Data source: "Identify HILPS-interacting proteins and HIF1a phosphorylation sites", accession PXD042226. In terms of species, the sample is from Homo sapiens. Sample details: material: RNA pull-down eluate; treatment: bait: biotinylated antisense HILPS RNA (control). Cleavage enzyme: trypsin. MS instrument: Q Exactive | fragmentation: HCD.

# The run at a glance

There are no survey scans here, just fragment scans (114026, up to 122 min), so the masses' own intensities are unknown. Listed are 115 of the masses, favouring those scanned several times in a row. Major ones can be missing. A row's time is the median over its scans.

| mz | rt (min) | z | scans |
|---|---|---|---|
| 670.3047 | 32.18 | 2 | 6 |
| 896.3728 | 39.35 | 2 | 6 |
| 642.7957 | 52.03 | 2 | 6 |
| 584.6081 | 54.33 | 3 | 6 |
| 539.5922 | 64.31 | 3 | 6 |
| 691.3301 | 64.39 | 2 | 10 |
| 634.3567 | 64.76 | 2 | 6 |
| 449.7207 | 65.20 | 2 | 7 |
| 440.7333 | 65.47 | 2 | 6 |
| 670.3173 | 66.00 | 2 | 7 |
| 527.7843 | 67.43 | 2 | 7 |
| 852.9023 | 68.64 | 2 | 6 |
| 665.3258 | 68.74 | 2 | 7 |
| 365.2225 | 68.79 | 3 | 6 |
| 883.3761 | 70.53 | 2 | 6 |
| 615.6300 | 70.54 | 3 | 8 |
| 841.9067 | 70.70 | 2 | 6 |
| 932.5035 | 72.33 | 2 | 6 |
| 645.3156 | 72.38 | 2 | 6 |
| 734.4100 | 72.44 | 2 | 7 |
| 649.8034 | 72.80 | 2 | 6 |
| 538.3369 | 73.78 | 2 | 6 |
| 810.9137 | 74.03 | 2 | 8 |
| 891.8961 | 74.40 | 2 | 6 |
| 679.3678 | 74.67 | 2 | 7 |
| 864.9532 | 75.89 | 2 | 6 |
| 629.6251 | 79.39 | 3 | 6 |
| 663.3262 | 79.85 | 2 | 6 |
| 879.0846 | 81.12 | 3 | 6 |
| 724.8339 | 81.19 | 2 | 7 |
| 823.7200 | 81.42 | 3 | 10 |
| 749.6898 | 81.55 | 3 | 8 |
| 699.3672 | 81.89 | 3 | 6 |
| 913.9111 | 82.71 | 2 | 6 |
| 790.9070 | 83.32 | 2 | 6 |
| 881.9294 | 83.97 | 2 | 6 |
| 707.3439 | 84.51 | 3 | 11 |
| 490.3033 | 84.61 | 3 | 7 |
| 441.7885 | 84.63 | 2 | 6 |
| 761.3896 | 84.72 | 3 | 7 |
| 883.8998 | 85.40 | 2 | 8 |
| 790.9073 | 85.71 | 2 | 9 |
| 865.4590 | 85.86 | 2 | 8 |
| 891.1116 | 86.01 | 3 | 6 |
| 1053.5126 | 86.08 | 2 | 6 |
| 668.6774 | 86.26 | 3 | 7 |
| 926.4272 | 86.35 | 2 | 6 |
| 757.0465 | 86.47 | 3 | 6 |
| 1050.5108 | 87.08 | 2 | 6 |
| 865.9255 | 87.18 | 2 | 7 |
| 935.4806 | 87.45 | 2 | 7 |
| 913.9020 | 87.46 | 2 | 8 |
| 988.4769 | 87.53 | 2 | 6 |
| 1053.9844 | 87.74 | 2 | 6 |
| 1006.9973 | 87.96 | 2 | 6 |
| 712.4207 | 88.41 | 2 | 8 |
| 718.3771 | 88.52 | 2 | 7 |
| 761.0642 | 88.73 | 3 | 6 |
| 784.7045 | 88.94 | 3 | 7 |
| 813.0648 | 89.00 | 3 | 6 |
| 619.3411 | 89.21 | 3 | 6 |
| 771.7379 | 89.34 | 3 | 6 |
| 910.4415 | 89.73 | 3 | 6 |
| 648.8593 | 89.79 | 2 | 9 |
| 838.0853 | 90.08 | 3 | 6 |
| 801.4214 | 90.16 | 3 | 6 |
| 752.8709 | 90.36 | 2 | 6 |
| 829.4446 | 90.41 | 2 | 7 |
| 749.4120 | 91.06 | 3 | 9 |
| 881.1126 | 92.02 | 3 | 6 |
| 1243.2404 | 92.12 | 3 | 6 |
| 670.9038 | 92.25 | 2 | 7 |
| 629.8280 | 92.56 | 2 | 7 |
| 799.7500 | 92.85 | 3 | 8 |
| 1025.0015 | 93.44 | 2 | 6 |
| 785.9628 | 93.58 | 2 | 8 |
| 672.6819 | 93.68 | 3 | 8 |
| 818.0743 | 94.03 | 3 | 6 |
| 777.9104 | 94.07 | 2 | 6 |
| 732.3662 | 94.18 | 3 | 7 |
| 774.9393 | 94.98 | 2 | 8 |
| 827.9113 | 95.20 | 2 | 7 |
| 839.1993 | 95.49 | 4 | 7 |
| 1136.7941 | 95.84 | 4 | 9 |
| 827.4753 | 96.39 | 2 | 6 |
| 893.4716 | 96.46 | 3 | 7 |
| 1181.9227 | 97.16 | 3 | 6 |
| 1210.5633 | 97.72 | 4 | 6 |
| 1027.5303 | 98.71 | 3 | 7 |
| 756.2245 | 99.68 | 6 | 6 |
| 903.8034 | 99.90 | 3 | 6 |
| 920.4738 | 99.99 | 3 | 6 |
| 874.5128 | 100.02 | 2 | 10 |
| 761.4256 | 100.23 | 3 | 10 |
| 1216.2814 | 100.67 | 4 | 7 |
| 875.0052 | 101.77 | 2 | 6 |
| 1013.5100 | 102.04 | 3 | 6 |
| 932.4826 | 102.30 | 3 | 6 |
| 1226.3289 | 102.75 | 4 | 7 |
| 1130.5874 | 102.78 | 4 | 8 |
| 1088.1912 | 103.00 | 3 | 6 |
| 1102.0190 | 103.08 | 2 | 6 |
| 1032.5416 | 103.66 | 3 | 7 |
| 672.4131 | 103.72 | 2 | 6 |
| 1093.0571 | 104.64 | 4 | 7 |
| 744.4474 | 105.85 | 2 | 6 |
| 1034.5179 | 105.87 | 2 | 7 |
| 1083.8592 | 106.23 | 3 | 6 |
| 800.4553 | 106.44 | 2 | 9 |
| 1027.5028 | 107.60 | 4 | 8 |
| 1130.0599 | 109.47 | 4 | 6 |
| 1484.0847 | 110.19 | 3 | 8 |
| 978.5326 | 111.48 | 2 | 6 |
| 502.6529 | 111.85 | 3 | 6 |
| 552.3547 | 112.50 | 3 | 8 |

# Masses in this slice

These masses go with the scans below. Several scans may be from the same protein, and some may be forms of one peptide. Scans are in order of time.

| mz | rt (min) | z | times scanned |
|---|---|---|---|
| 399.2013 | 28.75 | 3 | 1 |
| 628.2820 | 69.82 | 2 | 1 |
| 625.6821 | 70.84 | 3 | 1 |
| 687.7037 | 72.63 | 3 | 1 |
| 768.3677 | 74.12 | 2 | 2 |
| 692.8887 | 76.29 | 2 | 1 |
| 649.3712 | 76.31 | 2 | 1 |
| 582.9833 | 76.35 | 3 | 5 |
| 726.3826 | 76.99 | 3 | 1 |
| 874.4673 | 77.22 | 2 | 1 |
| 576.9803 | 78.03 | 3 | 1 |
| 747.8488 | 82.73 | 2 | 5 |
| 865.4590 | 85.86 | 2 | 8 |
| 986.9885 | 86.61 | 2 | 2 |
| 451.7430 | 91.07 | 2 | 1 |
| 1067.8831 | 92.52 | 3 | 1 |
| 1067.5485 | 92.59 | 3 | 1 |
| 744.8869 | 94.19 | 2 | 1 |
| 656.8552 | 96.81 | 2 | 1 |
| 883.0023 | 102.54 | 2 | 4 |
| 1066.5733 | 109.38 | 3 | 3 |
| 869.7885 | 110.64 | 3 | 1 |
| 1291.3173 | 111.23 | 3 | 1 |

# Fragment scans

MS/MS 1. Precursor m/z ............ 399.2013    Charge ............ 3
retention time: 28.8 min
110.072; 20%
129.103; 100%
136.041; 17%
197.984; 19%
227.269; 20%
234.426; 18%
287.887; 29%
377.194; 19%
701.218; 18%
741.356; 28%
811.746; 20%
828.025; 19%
Best match: none found

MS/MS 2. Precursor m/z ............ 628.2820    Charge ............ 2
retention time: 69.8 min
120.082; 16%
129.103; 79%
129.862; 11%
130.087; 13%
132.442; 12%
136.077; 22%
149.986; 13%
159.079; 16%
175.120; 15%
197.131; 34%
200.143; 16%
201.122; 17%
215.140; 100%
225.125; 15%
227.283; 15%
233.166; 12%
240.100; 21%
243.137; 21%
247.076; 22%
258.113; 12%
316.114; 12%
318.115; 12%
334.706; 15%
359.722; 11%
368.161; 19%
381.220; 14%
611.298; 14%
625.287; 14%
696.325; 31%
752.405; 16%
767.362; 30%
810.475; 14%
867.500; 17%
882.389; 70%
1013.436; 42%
Best match: EIMDAAEDYAK
Match confidence: high, 99%
Next best: none
Annotated peaks: 129.103 (y1-18); 130.087 (y1-17); 136.077 (Imm-Y); 201.122 (y2-17); 215.140 (a2); 225.125 (b2-18); 243.137 (b2); 247.076 (int. MD); 258.113 (int. DAA); 316.114 (int. AED); 318.115 (int. MDA); 381.220 (y3); 625.287 (y5); 696.325 (y6); 767.362 (y7); 882.389 (y8); 1013.436 (y9)

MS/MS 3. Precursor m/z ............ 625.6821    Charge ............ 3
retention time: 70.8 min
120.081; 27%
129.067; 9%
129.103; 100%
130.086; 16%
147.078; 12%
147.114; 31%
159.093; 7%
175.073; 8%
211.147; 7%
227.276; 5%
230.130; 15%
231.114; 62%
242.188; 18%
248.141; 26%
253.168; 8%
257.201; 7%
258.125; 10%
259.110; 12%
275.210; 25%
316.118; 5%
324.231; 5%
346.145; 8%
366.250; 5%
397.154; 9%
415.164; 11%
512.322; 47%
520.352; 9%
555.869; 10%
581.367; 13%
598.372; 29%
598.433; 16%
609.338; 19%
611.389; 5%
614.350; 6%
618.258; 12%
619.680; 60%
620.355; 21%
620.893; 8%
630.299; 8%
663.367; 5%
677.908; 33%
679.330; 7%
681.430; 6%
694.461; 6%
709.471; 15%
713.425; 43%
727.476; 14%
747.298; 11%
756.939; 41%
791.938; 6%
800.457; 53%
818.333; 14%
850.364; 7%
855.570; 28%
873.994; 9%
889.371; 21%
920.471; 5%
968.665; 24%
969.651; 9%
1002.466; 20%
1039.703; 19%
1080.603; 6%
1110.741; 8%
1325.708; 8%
Best match: QFSSADEAALKEPIIKK
Match confidence: high, 99%
Next best: none
Annotated peaks: 120.081 (Imm-F); 129.103 (y1-18); 130.086 (y1-17); 147.078 (int. SS-28); 147.114 (y1); 175.073 (int. SS); 211.147 (int. PI); 242.188 (int. LK); 248.141 (a2); 257.201 (y2-18); 258.125 (b2-18); 259.110 (b2-17); 275.210 (y2); 316.118 (int. ADE); 324.231 (int. PII); 346.145 (b3-17); 520.352 (y9^2); 555.869 (y10^2); 598.433 (y5); 611.389 (y11-18^2); 618.258 (b6-18); 619.680 (p-18^3); 630.299 (b12-18^2); 677.908 (y12^2); 679.330 (b13-17^2); 709.471 (y6-18); 713.425 (y13^2); 727.476 (y6); 747.298 (b7-18); 756.939 (y14^2); 791.938 (y15-17^2); 800.457 (y15^2); 818.333 (b8-18); 855.570 (y7); 873.994 (y16^2); 889.371 (b9-18); 968.665 (y8); 1002.466 (b10-18); 1039.703 (y9); 1110.741 (y10)

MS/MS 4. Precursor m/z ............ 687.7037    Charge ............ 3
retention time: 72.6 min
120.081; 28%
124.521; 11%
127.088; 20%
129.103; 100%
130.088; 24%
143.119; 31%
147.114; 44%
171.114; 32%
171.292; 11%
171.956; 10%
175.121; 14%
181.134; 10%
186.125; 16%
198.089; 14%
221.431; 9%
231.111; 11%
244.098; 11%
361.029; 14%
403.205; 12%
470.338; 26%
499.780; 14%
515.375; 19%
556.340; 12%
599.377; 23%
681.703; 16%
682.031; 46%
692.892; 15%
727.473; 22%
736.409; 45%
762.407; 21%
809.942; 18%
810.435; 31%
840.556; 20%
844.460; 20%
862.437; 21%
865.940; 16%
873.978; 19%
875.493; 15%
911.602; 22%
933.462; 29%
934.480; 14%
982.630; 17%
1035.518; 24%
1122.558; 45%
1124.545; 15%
Best match: EGKQFSSADEAALKEPIIK
Match confidence: high, 99%
Next best: none
Annotated peaks: 120.081 (Imm-F); 129.103 (y1-18); 130.088 (y1-17); 147.114 (y1); 470.338 (y4); 556.340 (y10^2); 599.377 (y5); 681.703 (p-18^3); 682.031 (p-17^3); 692.892 (y13^2); 727.473 (y6); 736.409 (y14^2); 809.942 (y15^2); 840.556 (y7); 873.978 (y16^2); 911.602 (y8); 982.630 (y9)

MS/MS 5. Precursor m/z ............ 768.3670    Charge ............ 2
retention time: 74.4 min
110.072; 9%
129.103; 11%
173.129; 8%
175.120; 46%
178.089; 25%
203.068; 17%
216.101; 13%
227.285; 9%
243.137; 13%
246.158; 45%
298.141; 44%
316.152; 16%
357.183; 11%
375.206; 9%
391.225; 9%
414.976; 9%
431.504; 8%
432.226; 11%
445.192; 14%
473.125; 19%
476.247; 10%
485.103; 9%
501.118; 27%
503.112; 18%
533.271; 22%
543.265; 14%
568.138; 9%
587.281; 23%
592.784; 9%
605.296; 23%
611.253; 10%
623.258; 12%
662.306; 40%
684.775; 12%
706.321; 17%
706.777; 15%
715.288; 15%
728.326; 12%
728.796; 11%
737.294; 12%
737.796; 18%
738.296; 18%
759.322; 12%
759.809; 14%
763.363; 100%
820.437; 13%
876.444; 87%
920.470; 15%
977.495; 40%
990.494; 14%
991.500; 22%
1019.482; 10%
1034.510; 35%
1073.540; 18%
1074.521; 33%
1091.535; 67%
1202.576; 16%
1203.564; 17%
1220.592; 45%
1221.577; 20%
Best match: DSLENTLTETE[+57.0215]AR
Match confidence: low, 55%
Next best: DSLENTLTE[+57.0215]TEAR (very low, 15%)
Localization is not certain.
Annotated peaks (top candidate): 175.120 (y1); 203.068 (b2); 216.101 (int. NT); 243.137 (int. LE); 246.158 (y2); 298.141 (b3-18); 316.152 (b3); 432.226 (y3); 445.192 (b4); 533.271 (y4); 763.363 (y6); 876.444 (y7); 977.495 (y8); 1074.521 (y9-17); 1091.535 (y9); 1202.576 (y10-18); 1203.564 (y10-17); 1220.592 (y10)

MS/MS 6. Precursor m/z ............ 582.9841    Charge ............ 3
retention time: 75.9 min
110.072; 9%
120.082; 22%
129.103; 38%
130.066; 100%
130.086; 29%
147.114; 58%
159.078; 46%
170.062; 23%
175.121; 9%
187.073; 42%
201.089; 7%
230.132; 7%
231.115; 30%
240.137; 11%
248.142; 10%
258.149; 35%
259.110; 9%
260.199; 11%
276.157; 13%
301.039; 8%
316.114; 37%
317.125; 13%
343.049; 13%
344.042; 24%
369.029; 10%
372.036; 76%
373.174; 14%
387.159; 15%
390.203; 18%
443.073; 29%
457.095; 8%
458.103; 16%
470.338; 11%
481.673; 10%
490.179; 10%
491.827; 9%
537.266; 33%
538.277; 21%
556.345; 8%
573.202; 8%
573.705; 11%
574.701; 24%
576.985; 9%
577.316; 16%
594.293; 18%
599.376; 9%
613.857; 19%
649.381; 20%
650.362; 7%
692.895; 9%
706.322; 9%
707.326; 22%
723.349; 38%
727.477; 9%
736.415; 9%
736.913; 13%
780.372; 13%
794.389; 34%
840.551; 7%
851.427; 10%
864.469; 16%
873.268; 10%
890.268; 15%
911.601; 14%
Relative to scan 3, this peptide measures about 128.09 Da lighter. Shared peaks include scan 3's y1. Moved by the same mass, divided by the ion's charge: scan 3's y5 to 470.338 (y4 here), y6 to 599.376 (y5 here), y7 to 727.477 (y6 here), y9 to 911.601 (y8 here), y10^2 to 491.827 (y9^2 here).
Best match: QFSSADEAALKEPIIK
Match confidence: high, 99%
Next best: none
Annotated peaks: 120.082 (Imm-F); 129.103 (y1-18); 130.086 (y1-17); 147.114 (y1); 248.142 (a2); 259.110 (b2-17); 260.199 (y2); 316.114 (int. ADE); 470.338 (y4); 491.827 (y9^2); 556.345 (y10^2); 576.985 (p-18^3); 577.316 (p-17^3); 599.376 (y5); 613.857 (y11^2); 649.381 (y12^2); 692.895 (y13^2); 727.477 (y6); 736.415 (y14^2); 736.913 (y14^2 M+1); 840.551 (y7); 911.601 (y8)

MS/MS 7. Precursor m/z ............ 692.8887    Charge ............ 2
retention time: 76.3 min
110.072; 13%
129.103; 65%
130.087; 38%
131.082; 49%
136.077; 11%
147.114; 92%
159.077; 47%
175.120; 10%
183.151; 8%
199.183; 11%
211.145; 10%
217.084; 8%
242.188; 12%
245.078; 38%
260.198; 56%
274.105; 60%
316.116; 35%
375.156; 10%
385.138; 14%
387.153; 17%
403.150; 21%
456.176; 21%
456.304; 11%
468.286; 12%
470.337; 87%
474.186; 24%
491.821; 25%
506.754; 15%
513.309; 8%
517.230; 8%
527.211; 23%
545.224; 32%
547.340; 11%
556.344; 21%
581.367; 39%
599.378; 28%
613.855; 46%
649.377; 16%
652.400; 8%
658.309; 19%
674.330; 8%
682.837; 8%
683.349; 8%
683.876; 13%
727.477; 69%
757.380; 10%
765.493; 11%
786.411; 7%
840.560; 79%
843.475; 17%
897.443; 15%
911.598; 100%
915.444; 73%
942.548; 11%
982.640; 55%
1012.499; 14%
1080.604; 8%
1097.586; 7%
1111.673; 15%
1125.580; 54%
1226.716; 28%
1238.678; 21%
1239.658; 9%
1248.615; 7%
Compared with scan 6, this peptide measures about 362.17 Da lighter. Recurring here: scan 6's y5, y6, y7, y8, y9^2, y10^2, y11^2 and y12^2.
Best match: SADEAALKEPIIK
Match confidence: high, 99%
Next best: none
Annotated peaks: 129.103 (y1-18); 130.087 (y1-17); 131.082 (a2); 147.114 (y1); 159.077 (b2); 183.151 (int. PI-28); 211.145 (int. PI); 217.084 (int. DE-28); 242.188 (y2-18); 245.078 (int. DE); 260.198 (y2); 274.105 (b3); 316.116 (int. ADE); 375.156 (a4); 385.138 (b4-18); 387.153 (int. ADEA); 403.150 (b4); 456.176 (b5-18); 456.304 (y8^2); 468.286 (int. LKEP); 470.337 (y4); 474.186 (b5); 491.821 (y9^2); 506.754 (b10^2); 517.230 (a6); 527.211 (b6-18); 545.224 (b6); 547.340 (y10-18^2); 556.344 (y10^2); 581.367 (y5-18); 599.378 (y5); 613.855 (y11^2); 649.377 (y12^2); 658.309 (b7); 727.477 (y6); 786.411 (b8); 840.560 (y7); 897.443 (b9-18); 911.598 (y8); 915.444 (b9); 982.640 (y9); 1012.499 (b10); 1097.586 (a11); 1111.673 (y10); 1125.580 (b11); 1226.716 (y11); 1238.678 (b12)

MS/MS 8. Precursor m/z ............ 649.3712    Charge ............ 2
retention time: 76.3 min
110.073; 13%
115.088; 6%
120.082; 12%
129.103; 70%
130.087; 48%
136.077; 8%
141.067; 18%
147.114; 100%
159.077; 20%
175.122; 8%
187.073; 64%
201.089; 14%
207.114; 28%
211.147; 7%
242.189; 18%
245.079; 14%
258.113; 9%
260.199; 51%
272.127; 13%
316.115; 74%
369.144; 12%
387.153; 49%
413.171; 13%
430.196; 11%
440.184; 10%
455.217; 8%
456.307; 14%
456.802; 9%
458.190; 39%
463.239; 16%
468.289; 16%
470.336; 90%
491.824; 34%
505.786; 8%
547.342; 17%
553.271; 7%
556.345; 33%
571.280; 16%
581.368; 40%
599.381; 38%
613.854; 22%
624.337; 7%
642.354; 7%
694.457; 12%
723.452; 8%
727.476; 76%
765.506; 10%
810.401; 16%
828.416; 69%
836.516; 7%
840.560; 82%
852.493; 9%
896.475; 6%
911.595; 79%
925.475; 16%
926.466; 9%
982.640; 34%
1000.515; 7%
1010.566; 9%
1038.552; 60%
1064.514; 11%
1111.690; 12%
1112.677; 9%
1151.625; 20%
Relative to scan 7, this peptide measures about 87.03 Da lighter. The peaks in common include scan 7's y7, y8, y8^2, y9, y9^2, y10, y10^2 and y11^2. Moved by the same mass: that scan's b3 to 187.073 (b2 here), b4 to 316.115 (b3 here), b5 to 387.153 (b4 here), b6 to 458.190 (b5 here), b7 to 571.280 (b6 here).
Best match: ADEAALKEPIIK
Match confidence: high, 99%
Next best: none
Annotated peaks: 129.103 (y1-18); 130.087 (y1-17); 147.114 (y1); 159.077 (a2); 187.073 (b2); 201.089 (int. EA); 211.147 (int. PI); 242.189 (y2-18); 245.079 (int. DE); 260.199 (y2); 272.127 (int. EAA); 316.115 (b3); 369.144 (b4-18); 387.153 (b4); 430.196 (a5); 440.184 (b5-18); 456.307 (y8^2); 458.190 (b5); 463.239 (b9^2); 470.336 (y4); 491.824 (y9^2); 547.342 (y10-18^2); 553.271 (b6-18); 556.345 (y10^2); 571.280 (b6); 581.368 (y5-18); 599.381 (y5); 613.854 (y11^2); 727.476 (y6); 810.401 (b8-18); 828.416 (b8); 840.560 (y7); 911.595 (y8); 925.475 (b9); 982.640 (y9); 1010.566 (a10); 1038.552 (b10); 1111.690 (y10); 1151.625 (b11)

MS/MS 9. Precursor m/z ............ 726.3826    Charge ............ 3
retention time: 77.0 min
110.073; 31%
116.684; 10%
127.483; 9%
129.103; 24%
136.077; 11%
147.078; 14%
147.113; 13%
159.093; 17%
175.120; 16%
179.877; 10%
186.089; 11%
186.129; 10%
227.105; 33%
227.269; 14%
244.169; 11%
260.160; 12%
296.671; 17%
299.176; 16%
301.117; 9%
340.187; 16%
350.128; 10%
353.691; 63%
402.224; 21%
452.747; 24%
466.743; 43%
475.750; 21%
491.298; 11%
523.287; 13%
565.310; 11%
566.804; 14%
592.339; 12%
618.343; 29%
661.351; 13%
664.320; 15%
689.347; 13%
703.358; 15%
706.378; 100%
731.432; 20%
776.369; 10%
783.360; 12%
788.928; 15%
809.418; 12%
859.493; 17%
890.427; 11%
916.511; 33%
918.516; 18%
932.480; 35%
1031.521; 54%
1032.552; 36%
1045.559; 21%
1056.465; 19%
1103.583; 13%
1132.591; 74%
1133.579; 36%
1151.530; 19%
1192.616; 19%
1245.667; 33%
Best match: unidentified

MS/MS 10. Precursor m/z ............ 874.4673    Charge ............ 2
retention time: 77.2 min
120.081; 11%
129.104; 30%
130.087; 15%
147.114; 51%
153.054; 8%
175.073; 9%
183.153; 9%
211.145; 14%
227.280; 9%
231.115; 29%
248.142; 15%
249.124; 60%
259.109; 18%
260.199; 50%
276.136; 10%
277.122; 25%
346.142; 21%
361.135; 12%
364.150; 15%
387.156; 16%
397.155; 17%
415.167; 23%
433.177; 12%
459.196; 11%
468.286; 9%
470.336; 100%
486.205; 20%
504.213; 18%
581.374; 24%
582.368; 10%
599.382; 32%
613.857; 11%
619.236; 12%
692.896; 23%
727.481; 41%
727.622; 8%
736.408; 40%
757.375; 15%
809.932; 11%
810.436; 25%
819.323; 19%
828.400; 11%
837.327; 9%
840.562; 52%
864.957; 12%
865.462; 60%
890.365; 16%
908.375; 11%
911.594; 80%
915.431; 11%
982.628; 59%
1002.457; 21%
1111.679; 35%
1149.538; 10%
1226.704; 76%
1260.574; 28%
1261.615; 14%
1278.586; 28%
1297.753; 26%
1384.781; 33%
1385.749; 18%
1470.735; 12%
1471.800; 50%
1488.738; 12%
Relative to scan 6, the neutral mass is about 0.99 Da heavier. The peaks in common include that scan's y4, y5, y6, y7, y8, y11^2, y13^2 and y14^2.
Best match: Q[+0.9840]FSSADEAALKEPIIK
Match confidence: high, 99%
Next best: none
Annotated peaks: 120.081 (Imm-F); 129.104 (y1-18); 130.087 (y1-17); 147.114 (y1); 175.073 (int. SS); 211.145 (int. PI); 249.124 (a2); 259.109 (b2-18); 260.199 (y2); 277.122 (b2); 346.142 (b3-18); 361.135 (int. SSAD); 364.150 (b3); 387.156 (int. ADEA); 433.177 (b4-18); 468.286 (int. LKEP); 470.336 (y4); 504.213 (b5-18); 581.374 (y5-18); 599.382 (y5); 613.857 (y11^2); 619.236 (b6-18); 692.896 (y13^2); 727.481 (y6); 736.408 (y14^2); 809.932 (y15^2); 819.323 (b8-18); 837.327 (b8); 840.562 (y7); 865.462 (p-18^2); 890.365 (b9-18); 908.375 (b9); 911.594 (y8); 982.628 (y9); 1111.679 (y10); 1149.538 (b11); 1226.704 (y11); 1260.574 (b12-18); 1278.586 (b12); 1297.753 (y12); 1384.781 (y13); 1470.735 (b14-18); 1471.800 (y14); 1488.738 (b14)

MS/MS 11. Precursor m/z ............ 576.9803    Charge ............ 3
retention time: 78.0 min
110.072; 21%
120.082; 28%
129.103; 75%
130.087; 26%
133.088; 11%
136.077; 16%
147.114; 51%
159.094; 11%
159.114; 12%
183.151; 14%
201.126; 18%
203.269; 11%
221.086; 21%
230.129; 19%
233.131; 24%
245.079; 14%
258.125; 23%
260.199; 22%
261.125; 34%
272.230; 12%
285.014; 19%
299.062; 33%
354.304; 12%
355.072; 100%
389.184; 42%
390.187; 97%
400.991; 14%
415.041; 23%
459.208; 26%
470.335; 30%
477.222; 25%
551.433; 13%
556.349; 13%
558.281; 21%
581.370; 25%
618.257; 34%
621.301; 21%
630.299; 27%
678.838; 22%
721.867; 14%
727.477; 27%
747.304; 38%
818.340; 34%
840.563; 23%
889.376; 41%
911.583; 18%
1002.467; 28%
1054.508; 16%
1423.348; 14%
Against scan 6, this peptide measures about 18.01 Da lighter. Shared peaks include that scan's y1, y2, y4, y6, y7 and y10^2.
Best match: QFSSAD[-18.0106]EAALKEPIIK
Match confidence: low, 50%
Next best: QFSS[-18.0106]ADEAALKEPIIK (very low, 15%); QFS[-18.0106]SADEAALKEPIIK (very low, 15%)
Localization is not certain.
Annotated peaks (top candidate): 120.082 (Imm-F); 129.103 (y1-18); 130.087 (y1-17); 147.114 (y1); 258.125 (b2-18); 260.199 (y2); 470.335 (y4); 556.349 (y10^2); 581.370 (y5-18); 618.257 (b6); 621.301 (b12-18^2); 630.299 (b12^2); 678.838 (b13^2); 727.477 (y6); 747.304 (b7); 818.340 (b8); 840.563 (y7); 889.376 (b9); 1002.467 (b10)

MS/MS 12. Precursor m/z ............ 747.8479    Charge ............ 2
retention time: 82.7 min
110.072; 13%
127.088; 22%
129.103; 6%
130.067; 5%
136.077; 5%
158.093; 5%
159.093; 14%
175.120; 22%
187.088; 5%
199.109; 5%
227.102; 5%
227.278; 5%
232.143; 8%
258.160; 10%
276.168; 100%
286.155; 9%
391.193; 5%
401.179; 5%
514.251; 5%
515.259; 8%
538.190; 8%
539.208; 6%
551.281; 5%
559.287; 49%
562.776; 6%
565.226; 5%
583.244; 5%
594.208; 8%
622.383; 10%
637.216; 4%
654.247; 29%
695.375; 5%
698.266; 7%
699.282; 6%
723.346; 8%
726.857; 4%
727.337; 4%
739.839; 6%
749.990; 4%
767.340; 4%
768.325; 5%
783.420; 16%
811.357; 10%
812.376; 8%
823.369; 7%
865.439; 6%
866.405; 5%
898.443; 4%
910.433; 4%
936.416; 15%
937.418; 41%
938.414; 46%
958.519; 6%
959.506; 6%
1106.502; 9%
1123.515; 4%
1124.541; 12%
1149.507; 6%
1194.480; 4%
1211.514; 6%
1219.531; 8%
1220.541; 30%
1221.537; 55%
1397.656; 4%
Best match: VWDDGIIDPADTR with a sodium ion in place of a proton (+21.982 Da); the site is not settled
Match confidence: fairly high, 90%
Next best: none
Annotated peaks: 158.093 (y1-17); 159.093 (Imm-W); 175.120 (y1); 258.160 (a2); 276.168 (y2); 286.155 (b2); 391.193 (y3); 401.179 (b3); 538.190 (b4); 559.287 (y5); 936.416 (b8); 1219.531 (b11)

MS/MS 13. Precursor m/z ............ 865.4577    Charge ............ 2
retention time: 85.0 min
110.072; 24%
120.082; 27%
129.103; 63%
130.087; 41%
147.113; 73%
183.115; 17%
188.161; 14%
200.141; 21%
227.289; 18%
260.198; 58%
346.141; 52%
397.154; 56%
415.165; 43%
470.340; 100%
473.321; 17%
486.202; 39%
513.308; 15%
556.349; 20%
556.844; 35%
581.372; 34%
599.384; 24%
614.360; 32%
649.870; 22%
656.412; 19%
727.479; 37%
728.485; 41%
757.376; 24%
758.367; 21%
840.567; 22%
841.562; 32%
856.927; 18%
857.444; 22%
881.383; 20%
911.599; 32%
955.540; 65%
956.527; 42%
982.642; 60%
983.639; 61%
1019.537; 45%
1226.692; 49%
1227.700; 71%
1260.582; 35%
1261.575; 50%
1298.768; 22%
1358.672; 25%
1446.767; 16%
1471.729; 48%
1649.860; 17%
Relative to scan 6, the neutral mass is about 17.03 Da lighter. The peaks in common include that scan's y1, y2, y4, y5, y6, y7, y8 and y10^2.
Best match: [-17.0265]-QFSSADEAALKEPIIK
Match confidence: high, 99%
Next best: none
Annotated peaks: 120.082 (Imm-F); 129.103 (y1-18); 130.087 (y1-17); 147.113 (y1); 260.198 (y2); 346.141 (b3); 415.165 (b4-18); 470.340 (y4); 486.202 (b5-18); 556.349 (y10^2); 581.372 (y5-18); 599.384 (y5); 727.479 (y6); 840.567 (y7); 856.927 (p-17^2); 911.599 (y8); 982.642 (y9); 983.639 (y9 M+1); 1226.692 (y11); 1227.700 (y11 M+1); 1260.582 (b12); 1261.575 (b12 M+1)

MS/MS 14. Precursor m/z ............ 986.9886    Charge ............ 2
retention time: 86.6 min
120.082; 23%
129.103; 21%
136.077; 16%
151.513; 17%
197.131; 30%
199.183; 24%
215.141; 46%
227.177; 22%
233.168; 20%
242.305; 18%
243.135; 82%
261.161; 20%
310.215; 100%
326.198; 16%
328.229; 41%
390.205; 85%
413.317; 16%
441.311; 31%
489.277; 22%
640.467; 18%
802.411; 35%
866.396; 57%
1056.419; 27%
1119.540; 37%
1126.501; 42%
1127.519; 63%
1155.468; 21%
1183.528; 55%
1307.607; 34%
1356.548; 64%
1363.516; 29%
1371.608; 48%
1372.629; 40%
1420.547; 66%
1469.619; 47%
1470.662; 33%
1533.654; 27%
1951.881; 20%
Best match: LEFIVSTGPYPSESAM[+15.9949]TK
Match confidence: fairly high, 90%
Next best: none
Annotated peaks: 120.082 (Imm-F); 129.103 (y1-18); 136.077 (Imm-Y); 215.141 (a2); 243.135 (b2); 390.205 (b3); 866.396 (y8); 1126.501 (y10); 1183.528 (y11); 1307.607 (y13-64); 1371.608 (y13); 1470.662 (y14)

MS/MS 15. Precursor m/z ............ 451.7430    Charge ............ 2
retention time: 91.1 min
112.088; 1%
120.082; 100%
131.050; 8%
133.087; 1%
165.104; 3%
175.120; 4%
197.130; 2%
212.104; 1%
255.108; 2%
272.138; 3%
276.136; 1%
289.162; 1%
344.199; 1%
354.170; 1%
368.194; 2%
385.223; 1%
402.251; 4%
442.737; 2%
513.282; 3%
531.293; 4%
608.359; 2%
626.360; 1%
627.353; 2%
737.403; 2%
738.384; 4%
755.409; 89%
Best match: none found

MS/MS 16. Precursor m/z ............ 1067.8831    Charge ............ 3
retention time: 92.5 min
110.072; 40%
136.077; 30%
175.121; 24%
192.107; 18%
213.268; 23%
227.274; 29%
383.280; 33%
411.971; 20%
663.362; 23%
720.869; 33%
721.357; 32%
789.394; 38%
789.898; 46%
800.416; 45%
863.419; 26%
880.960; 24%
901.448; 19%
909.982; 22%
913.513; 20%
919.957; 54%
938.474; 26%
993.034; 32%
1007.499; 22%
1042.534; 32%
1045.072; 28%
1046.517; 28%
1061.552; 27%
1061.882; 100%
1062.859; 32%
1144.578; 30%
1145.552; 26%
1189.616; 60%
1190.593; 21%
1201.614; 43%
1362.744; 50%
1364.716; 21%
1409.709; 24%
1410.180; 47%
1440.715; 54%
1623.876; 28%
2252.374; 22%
Best match: IIRPLSVFGYTDNFHGGHFEIHFNQVR with an M+1 precursor
Match confidence: fairly high, 90%
Next best: none
Annotated peaks: 110.072 (Imm-H); 136.077 (Imm-Y); 175.121 (y1); 383.280 (b3); 663.362 (y5); 720.869 (y12^2); 789.394 (y13^2); 789.898 (y13^2 M+1); 800.416 (y6); 880.960 (b15^2); 913.513 (y7); 919.957 (y15^2); 1042.534 (y8); 1061.552 (p-18^3); 1061.882 (p-17^3); 1144.578 (b20^2); 1189.616 (y9); 1362.744 (b12); 1409.709 (y24^2); 1440.715 (y12); 1623.876 (b14)

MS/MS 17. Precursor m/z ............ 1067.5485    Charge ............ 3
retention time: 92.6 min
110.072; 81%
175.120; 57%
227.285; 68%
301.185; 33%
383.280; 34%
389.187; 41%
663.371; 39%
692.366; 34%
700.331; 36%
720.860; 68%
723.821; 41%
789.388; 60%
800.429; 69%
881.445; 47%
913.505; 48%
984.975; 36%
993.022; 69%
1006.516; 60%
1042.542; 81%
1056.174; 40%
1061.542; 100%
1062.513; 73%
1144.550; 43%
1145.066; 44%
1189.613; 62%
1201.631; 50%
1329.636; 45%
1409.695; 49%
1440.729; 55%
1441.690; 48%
Best match: IIRPLSVFGYTDNFHGGHFEIHFNQVR
Match confidence: fairly high, 90%
Next best: none
Annotated peaks: 110.072 (Imm-H); 175.120 (y1); 383.280 (b3); 663.371 (y5); 692.366 (y11^2); 720.860 (y12^2); 789.388 (y13^2); 800.429 (y6); 913.505 (y7); 1006.516 (b18^2); 1042.542 (y8); 1061.542 (p-18^3); 1144.550 (b20^2); 1189.613 (y9); 1409.695 (y24^2); 1440.729 (y12)

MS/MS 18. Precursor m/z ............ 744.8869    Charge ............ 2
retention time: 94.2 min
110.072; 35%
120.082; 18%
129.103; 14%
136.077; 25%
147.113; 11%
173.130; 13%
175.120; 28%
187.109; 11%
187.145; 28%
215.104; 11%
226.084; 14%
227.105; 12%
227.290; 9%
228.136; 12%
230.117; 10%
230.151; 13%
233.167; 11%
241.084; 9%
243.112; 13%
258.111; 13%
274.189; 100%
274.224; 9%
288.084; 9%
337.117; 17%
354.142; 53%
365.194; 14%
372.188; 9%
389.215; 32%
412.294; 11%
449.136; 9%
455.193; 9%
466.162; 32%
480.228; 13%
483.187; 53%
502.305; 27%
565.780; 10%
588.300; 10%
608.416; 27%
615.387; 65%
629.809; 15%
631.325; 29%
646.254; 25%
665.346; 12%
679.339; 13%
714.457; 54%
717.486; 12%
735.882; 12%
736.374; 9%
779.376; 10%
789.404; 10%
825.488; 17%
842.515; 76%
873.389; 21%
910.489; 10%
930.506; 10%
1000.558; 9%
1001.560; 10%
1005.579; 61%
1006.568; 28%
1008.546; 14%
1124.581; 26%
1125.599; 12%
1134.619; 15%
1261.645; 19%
Best match: GAVHDVKDVLDSVL and a sodium ion in place of a proton (+21.982 Da), position not fixed by the fragments
Match confidence: low, 40%
Next best: none
Annotated peaks: 110.072 (Imm-H); 228.136 (b3); 365.194 (b4); 480.228 (b5); 629.809 (b12^2); 631.325 (y11^2); 679.339 (b13^2); 735.882 (p-18^2); 736.374 (p-17^2); 910.489 (y8); 1124.581 (y10); 1261.645 (y11)

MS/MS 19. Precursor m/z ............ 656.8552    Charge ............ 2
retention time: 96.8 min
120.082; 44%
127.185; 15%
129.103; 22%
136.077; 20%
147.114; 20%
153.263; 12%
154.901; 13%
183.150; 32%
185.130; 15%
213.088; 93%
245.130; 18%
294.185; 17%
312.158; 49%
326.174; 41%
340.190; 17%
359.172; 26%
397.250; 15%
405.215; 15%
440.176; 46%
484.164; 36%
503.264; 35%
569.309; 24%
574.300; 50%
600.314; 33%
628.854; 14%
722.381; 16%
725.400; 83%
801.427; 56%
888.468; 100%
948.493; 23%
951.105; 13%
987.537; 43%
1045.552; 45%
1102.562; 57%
Best match: LPDVYGVFQFK
Match confidence: high, 99%
Next best: none
Annotated peaks: 120.082 (Imm-F); 129.103 (y1-18); 136.077 (Imm-Y); 147.114 (y1); 183.150 (a2); 213.088 (int. PD); 294.185 (y2); 312.158 (int. PDV); 326.174 (b3); 405.215 (y3-17); 569.309 (y4); 600.314 (y10^2); 725.400 (y6); 888.468 (y7); 987.537 (y8); 1102.562 (y9)

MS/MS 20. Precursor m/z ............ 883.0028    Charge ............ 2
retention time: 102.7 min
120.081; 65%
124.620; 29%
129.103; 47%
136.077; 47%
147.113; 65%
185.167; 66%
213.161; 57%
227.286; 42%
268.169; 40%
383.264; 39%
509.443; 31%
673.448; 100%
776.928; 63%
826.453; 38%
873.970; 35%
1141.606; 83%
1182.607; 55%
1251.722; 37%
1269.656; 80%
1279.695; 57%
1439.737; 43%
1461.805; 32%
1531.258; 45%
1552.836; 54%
Best match: LVLGLSFSAALNAPIEK plus a sodium ion in place of a proton (+21.982 Da), site not determined
Match confidence: low, 40%
Next best: none
Annotated peaks: 120.081 (Imm-F); 129.103 (y1-18); 147.113 (y1); 185.167 (a2); 213.161 (b2); 383.264 (b4); 776.928 (y15^2); 826.453 (y16^2); 1182.607 (y11); 1269.656 (y12); 1439.737 (y14); 1552.836 (y15)

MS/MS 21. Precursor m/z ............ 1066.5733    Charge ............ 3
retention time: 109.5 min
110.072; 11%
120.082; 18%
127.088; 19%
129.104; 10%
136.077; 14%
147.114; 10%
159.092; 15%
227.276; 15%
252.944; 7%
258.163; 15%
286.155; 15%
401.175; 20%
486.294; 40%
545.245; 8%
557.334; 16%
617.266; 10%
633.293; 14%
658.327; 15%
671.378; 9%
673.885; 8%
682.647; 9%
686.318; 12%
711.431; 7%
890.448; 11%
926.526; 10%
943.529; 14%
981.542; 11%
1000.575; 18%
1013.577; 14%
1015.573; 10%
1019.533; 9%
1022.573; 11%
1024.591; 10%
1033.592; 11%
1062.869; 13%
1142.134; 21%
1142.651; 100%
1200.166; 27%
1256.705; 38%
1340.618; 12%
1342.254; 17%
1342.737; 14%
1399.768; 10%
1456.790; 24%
Best match: none found

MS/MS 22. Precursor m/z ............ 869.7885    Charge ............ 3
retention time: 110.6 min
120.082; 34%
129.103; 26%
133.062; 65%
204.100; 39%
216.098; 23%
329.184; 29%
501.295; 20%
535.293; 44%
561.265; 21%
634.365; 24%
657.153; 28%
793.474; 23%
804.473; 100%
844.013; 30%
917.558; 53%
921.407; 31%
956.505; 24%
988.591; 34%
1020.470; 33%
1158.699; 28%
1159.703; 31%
Best match: TNLYQDDAVTGEAAGLALGLVMLGSK
Match confidence: fairly high, 90%
Next best: none
Annotated peaks: 129.103 (y1-18); 216.098 (b2); 329.184 (b3); 535.293 (y5); 634.365 (y6); 804.473 (y8); 917.558 (y9); 921.407 (b8); 988.591 (y10); 1020.470 (b9); 1158.699 (y12); 1159.703 (y12 M+1)

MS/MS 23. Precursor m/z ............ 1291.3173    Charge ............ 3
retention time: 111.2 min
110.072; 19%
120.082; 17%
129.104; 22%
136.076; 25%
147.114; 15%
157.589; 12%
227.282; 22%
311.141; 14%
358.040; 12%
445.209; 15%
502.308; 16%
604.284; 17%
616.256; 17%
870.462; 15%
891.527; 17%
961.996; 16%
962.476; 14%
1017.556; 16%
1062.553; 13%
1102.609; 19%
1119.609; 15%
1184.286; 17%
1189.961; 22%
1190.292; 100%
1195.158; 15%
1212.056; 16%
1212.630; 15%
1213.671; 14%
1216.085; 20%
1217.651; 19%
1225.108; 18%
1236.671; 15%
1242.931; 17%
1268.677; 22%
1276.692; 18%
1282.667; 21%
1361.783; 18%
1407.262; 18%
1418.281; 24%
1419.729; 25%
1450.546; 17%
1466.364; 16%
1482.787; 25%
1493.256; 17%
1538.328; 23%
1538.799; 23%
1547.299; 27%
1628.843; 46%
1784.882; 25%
Best match: DTSPGSAYQ[+0.9840]EGGGLYALGLIHANHGGDIIDYLLNQLK
Match confidence: medium, 70%
Next best: DTSPGSAYQEGGGLYALGLIHANHGGDIIDYLLNQLK with an M+1 precursor (very low, 10%); DTSPGSAYQEGGGLYALGLIHAN[+0.9840]HGGDIIDYLLNQLK (very low, 5%)
Annotated peaks (top candidate): 110.072 (Imm-H); 129.104 (y1-18); 136.076 (Imm-Y); 147.114 (y1); 502.308 (y4); 616.256 (b7); 891.527 (y7); 1017.556 (y18^2); 1102.609 (y20^2); 1418.281 (y27^2); 1482.787 (y28^2); 1538.328 (y29-18^2); 1538.799 (y29-17^2); 1547.299 (y29^2); 1628.843 (y30^2); 1784.882 (y34^2)

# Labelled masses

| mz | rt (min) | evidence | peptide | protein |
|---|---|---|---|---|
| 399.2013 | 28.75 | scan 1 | no label | - |
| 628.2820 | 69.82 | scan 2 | EIMDAAEDYAK | DARS1 |
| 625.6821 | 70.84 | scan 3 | QFSSADEAALKEPIIKK | MCCC2 |
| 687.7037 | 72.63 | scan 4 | EGKQFSSADEAALKEPIIK | MCCC2 |
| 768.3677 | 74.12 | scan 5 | DSLENTLTETE[+57.0215]AR (uncertain) | - |
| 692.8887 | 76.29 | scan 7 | SADEAALKEPIIK | MCCC2 |
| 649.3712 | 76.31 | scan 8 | ADEAALKEPIIK | MCCC2 |
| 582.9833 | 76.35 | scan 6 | QFSSADEAALKEPIIK | MCCC2 |
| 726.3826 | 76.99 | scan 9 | no label | - |
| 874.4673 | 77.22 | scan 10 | Q[+0.9840]FSSADEAALKEPIIK | MCCC2 |
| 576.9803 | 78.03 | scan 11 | QFSSAD[-18.0106]EAALKEPIIK (uncertain) | MCCC2, if the peptide is right |
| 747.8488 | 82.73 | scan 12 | VWDDGIIDPADTR plus a sodium ion in place of a proton (+21.982 Da), site not determined | MCCC2 |
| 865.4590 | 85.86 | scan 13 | [-17.0265]-QFSSADEAALKEPIIK | MCCC2 |
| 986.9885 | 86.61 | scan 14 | LEFIVSTGPYPSESAM[+15.9949]TK | TGM3 |
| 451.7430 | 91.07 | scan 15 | no label | - |
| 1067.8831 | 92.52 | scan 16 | IIRPLSVFGYTDNFHGGHFEIHFNQVR with an M+1 precursor | ACAD11 |
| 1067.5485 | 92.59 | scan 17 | IIRPLSVFGYTDNFHGGHFEIHFNQVR | ACAD11 |
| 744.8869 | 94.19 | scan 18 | GAVHDVKDVLDSVL, carrying a sodium ion in place of a proton (+21.982 Da) at an undetermined site (only a guess) | DCD, a contaminant, if the peptide is right |
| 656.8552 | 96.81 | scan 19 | LPDVYGVFQFK | DDOST |
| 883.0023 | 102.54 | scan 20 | LVLGLSFSAALNAPIEK, carrying a sodium ion in place of a proton (+21.982 Da) at an undetermined site (only a guess) | MCCC2, if the peptide is right |
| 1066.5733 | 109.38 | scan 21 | no label | - |
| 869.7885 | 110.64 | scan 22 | TNLYQDDAVTGEAAGLALGLVMLGSK | PSMD1 |
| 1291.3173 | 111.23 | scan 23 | DTSPGSAYQ[+0.9840]EGGGLYALGLIHANHGGDIIDYLLNQLK (modification uncertain) | PSMD1 |

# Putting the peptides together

- Scans 3, 4, 6, 7, 8, 10, 12 and 13: 6 peptides of Methylcrotonoyl-CoA carboxylase beta chain, mitochondrial (MCCC2, Q9HCC0). These scans cover residues 493-512 and 526-538 of its 563 residues. Scans 11 and 20 may belong here too.
- Scans 22 and 23: 2 peptides of 26S proteasome non-ATPase regulatory subunit 1 (PSMD1, Q99460). These scans cover residues 430-466 and 499-524 of its 953 residues.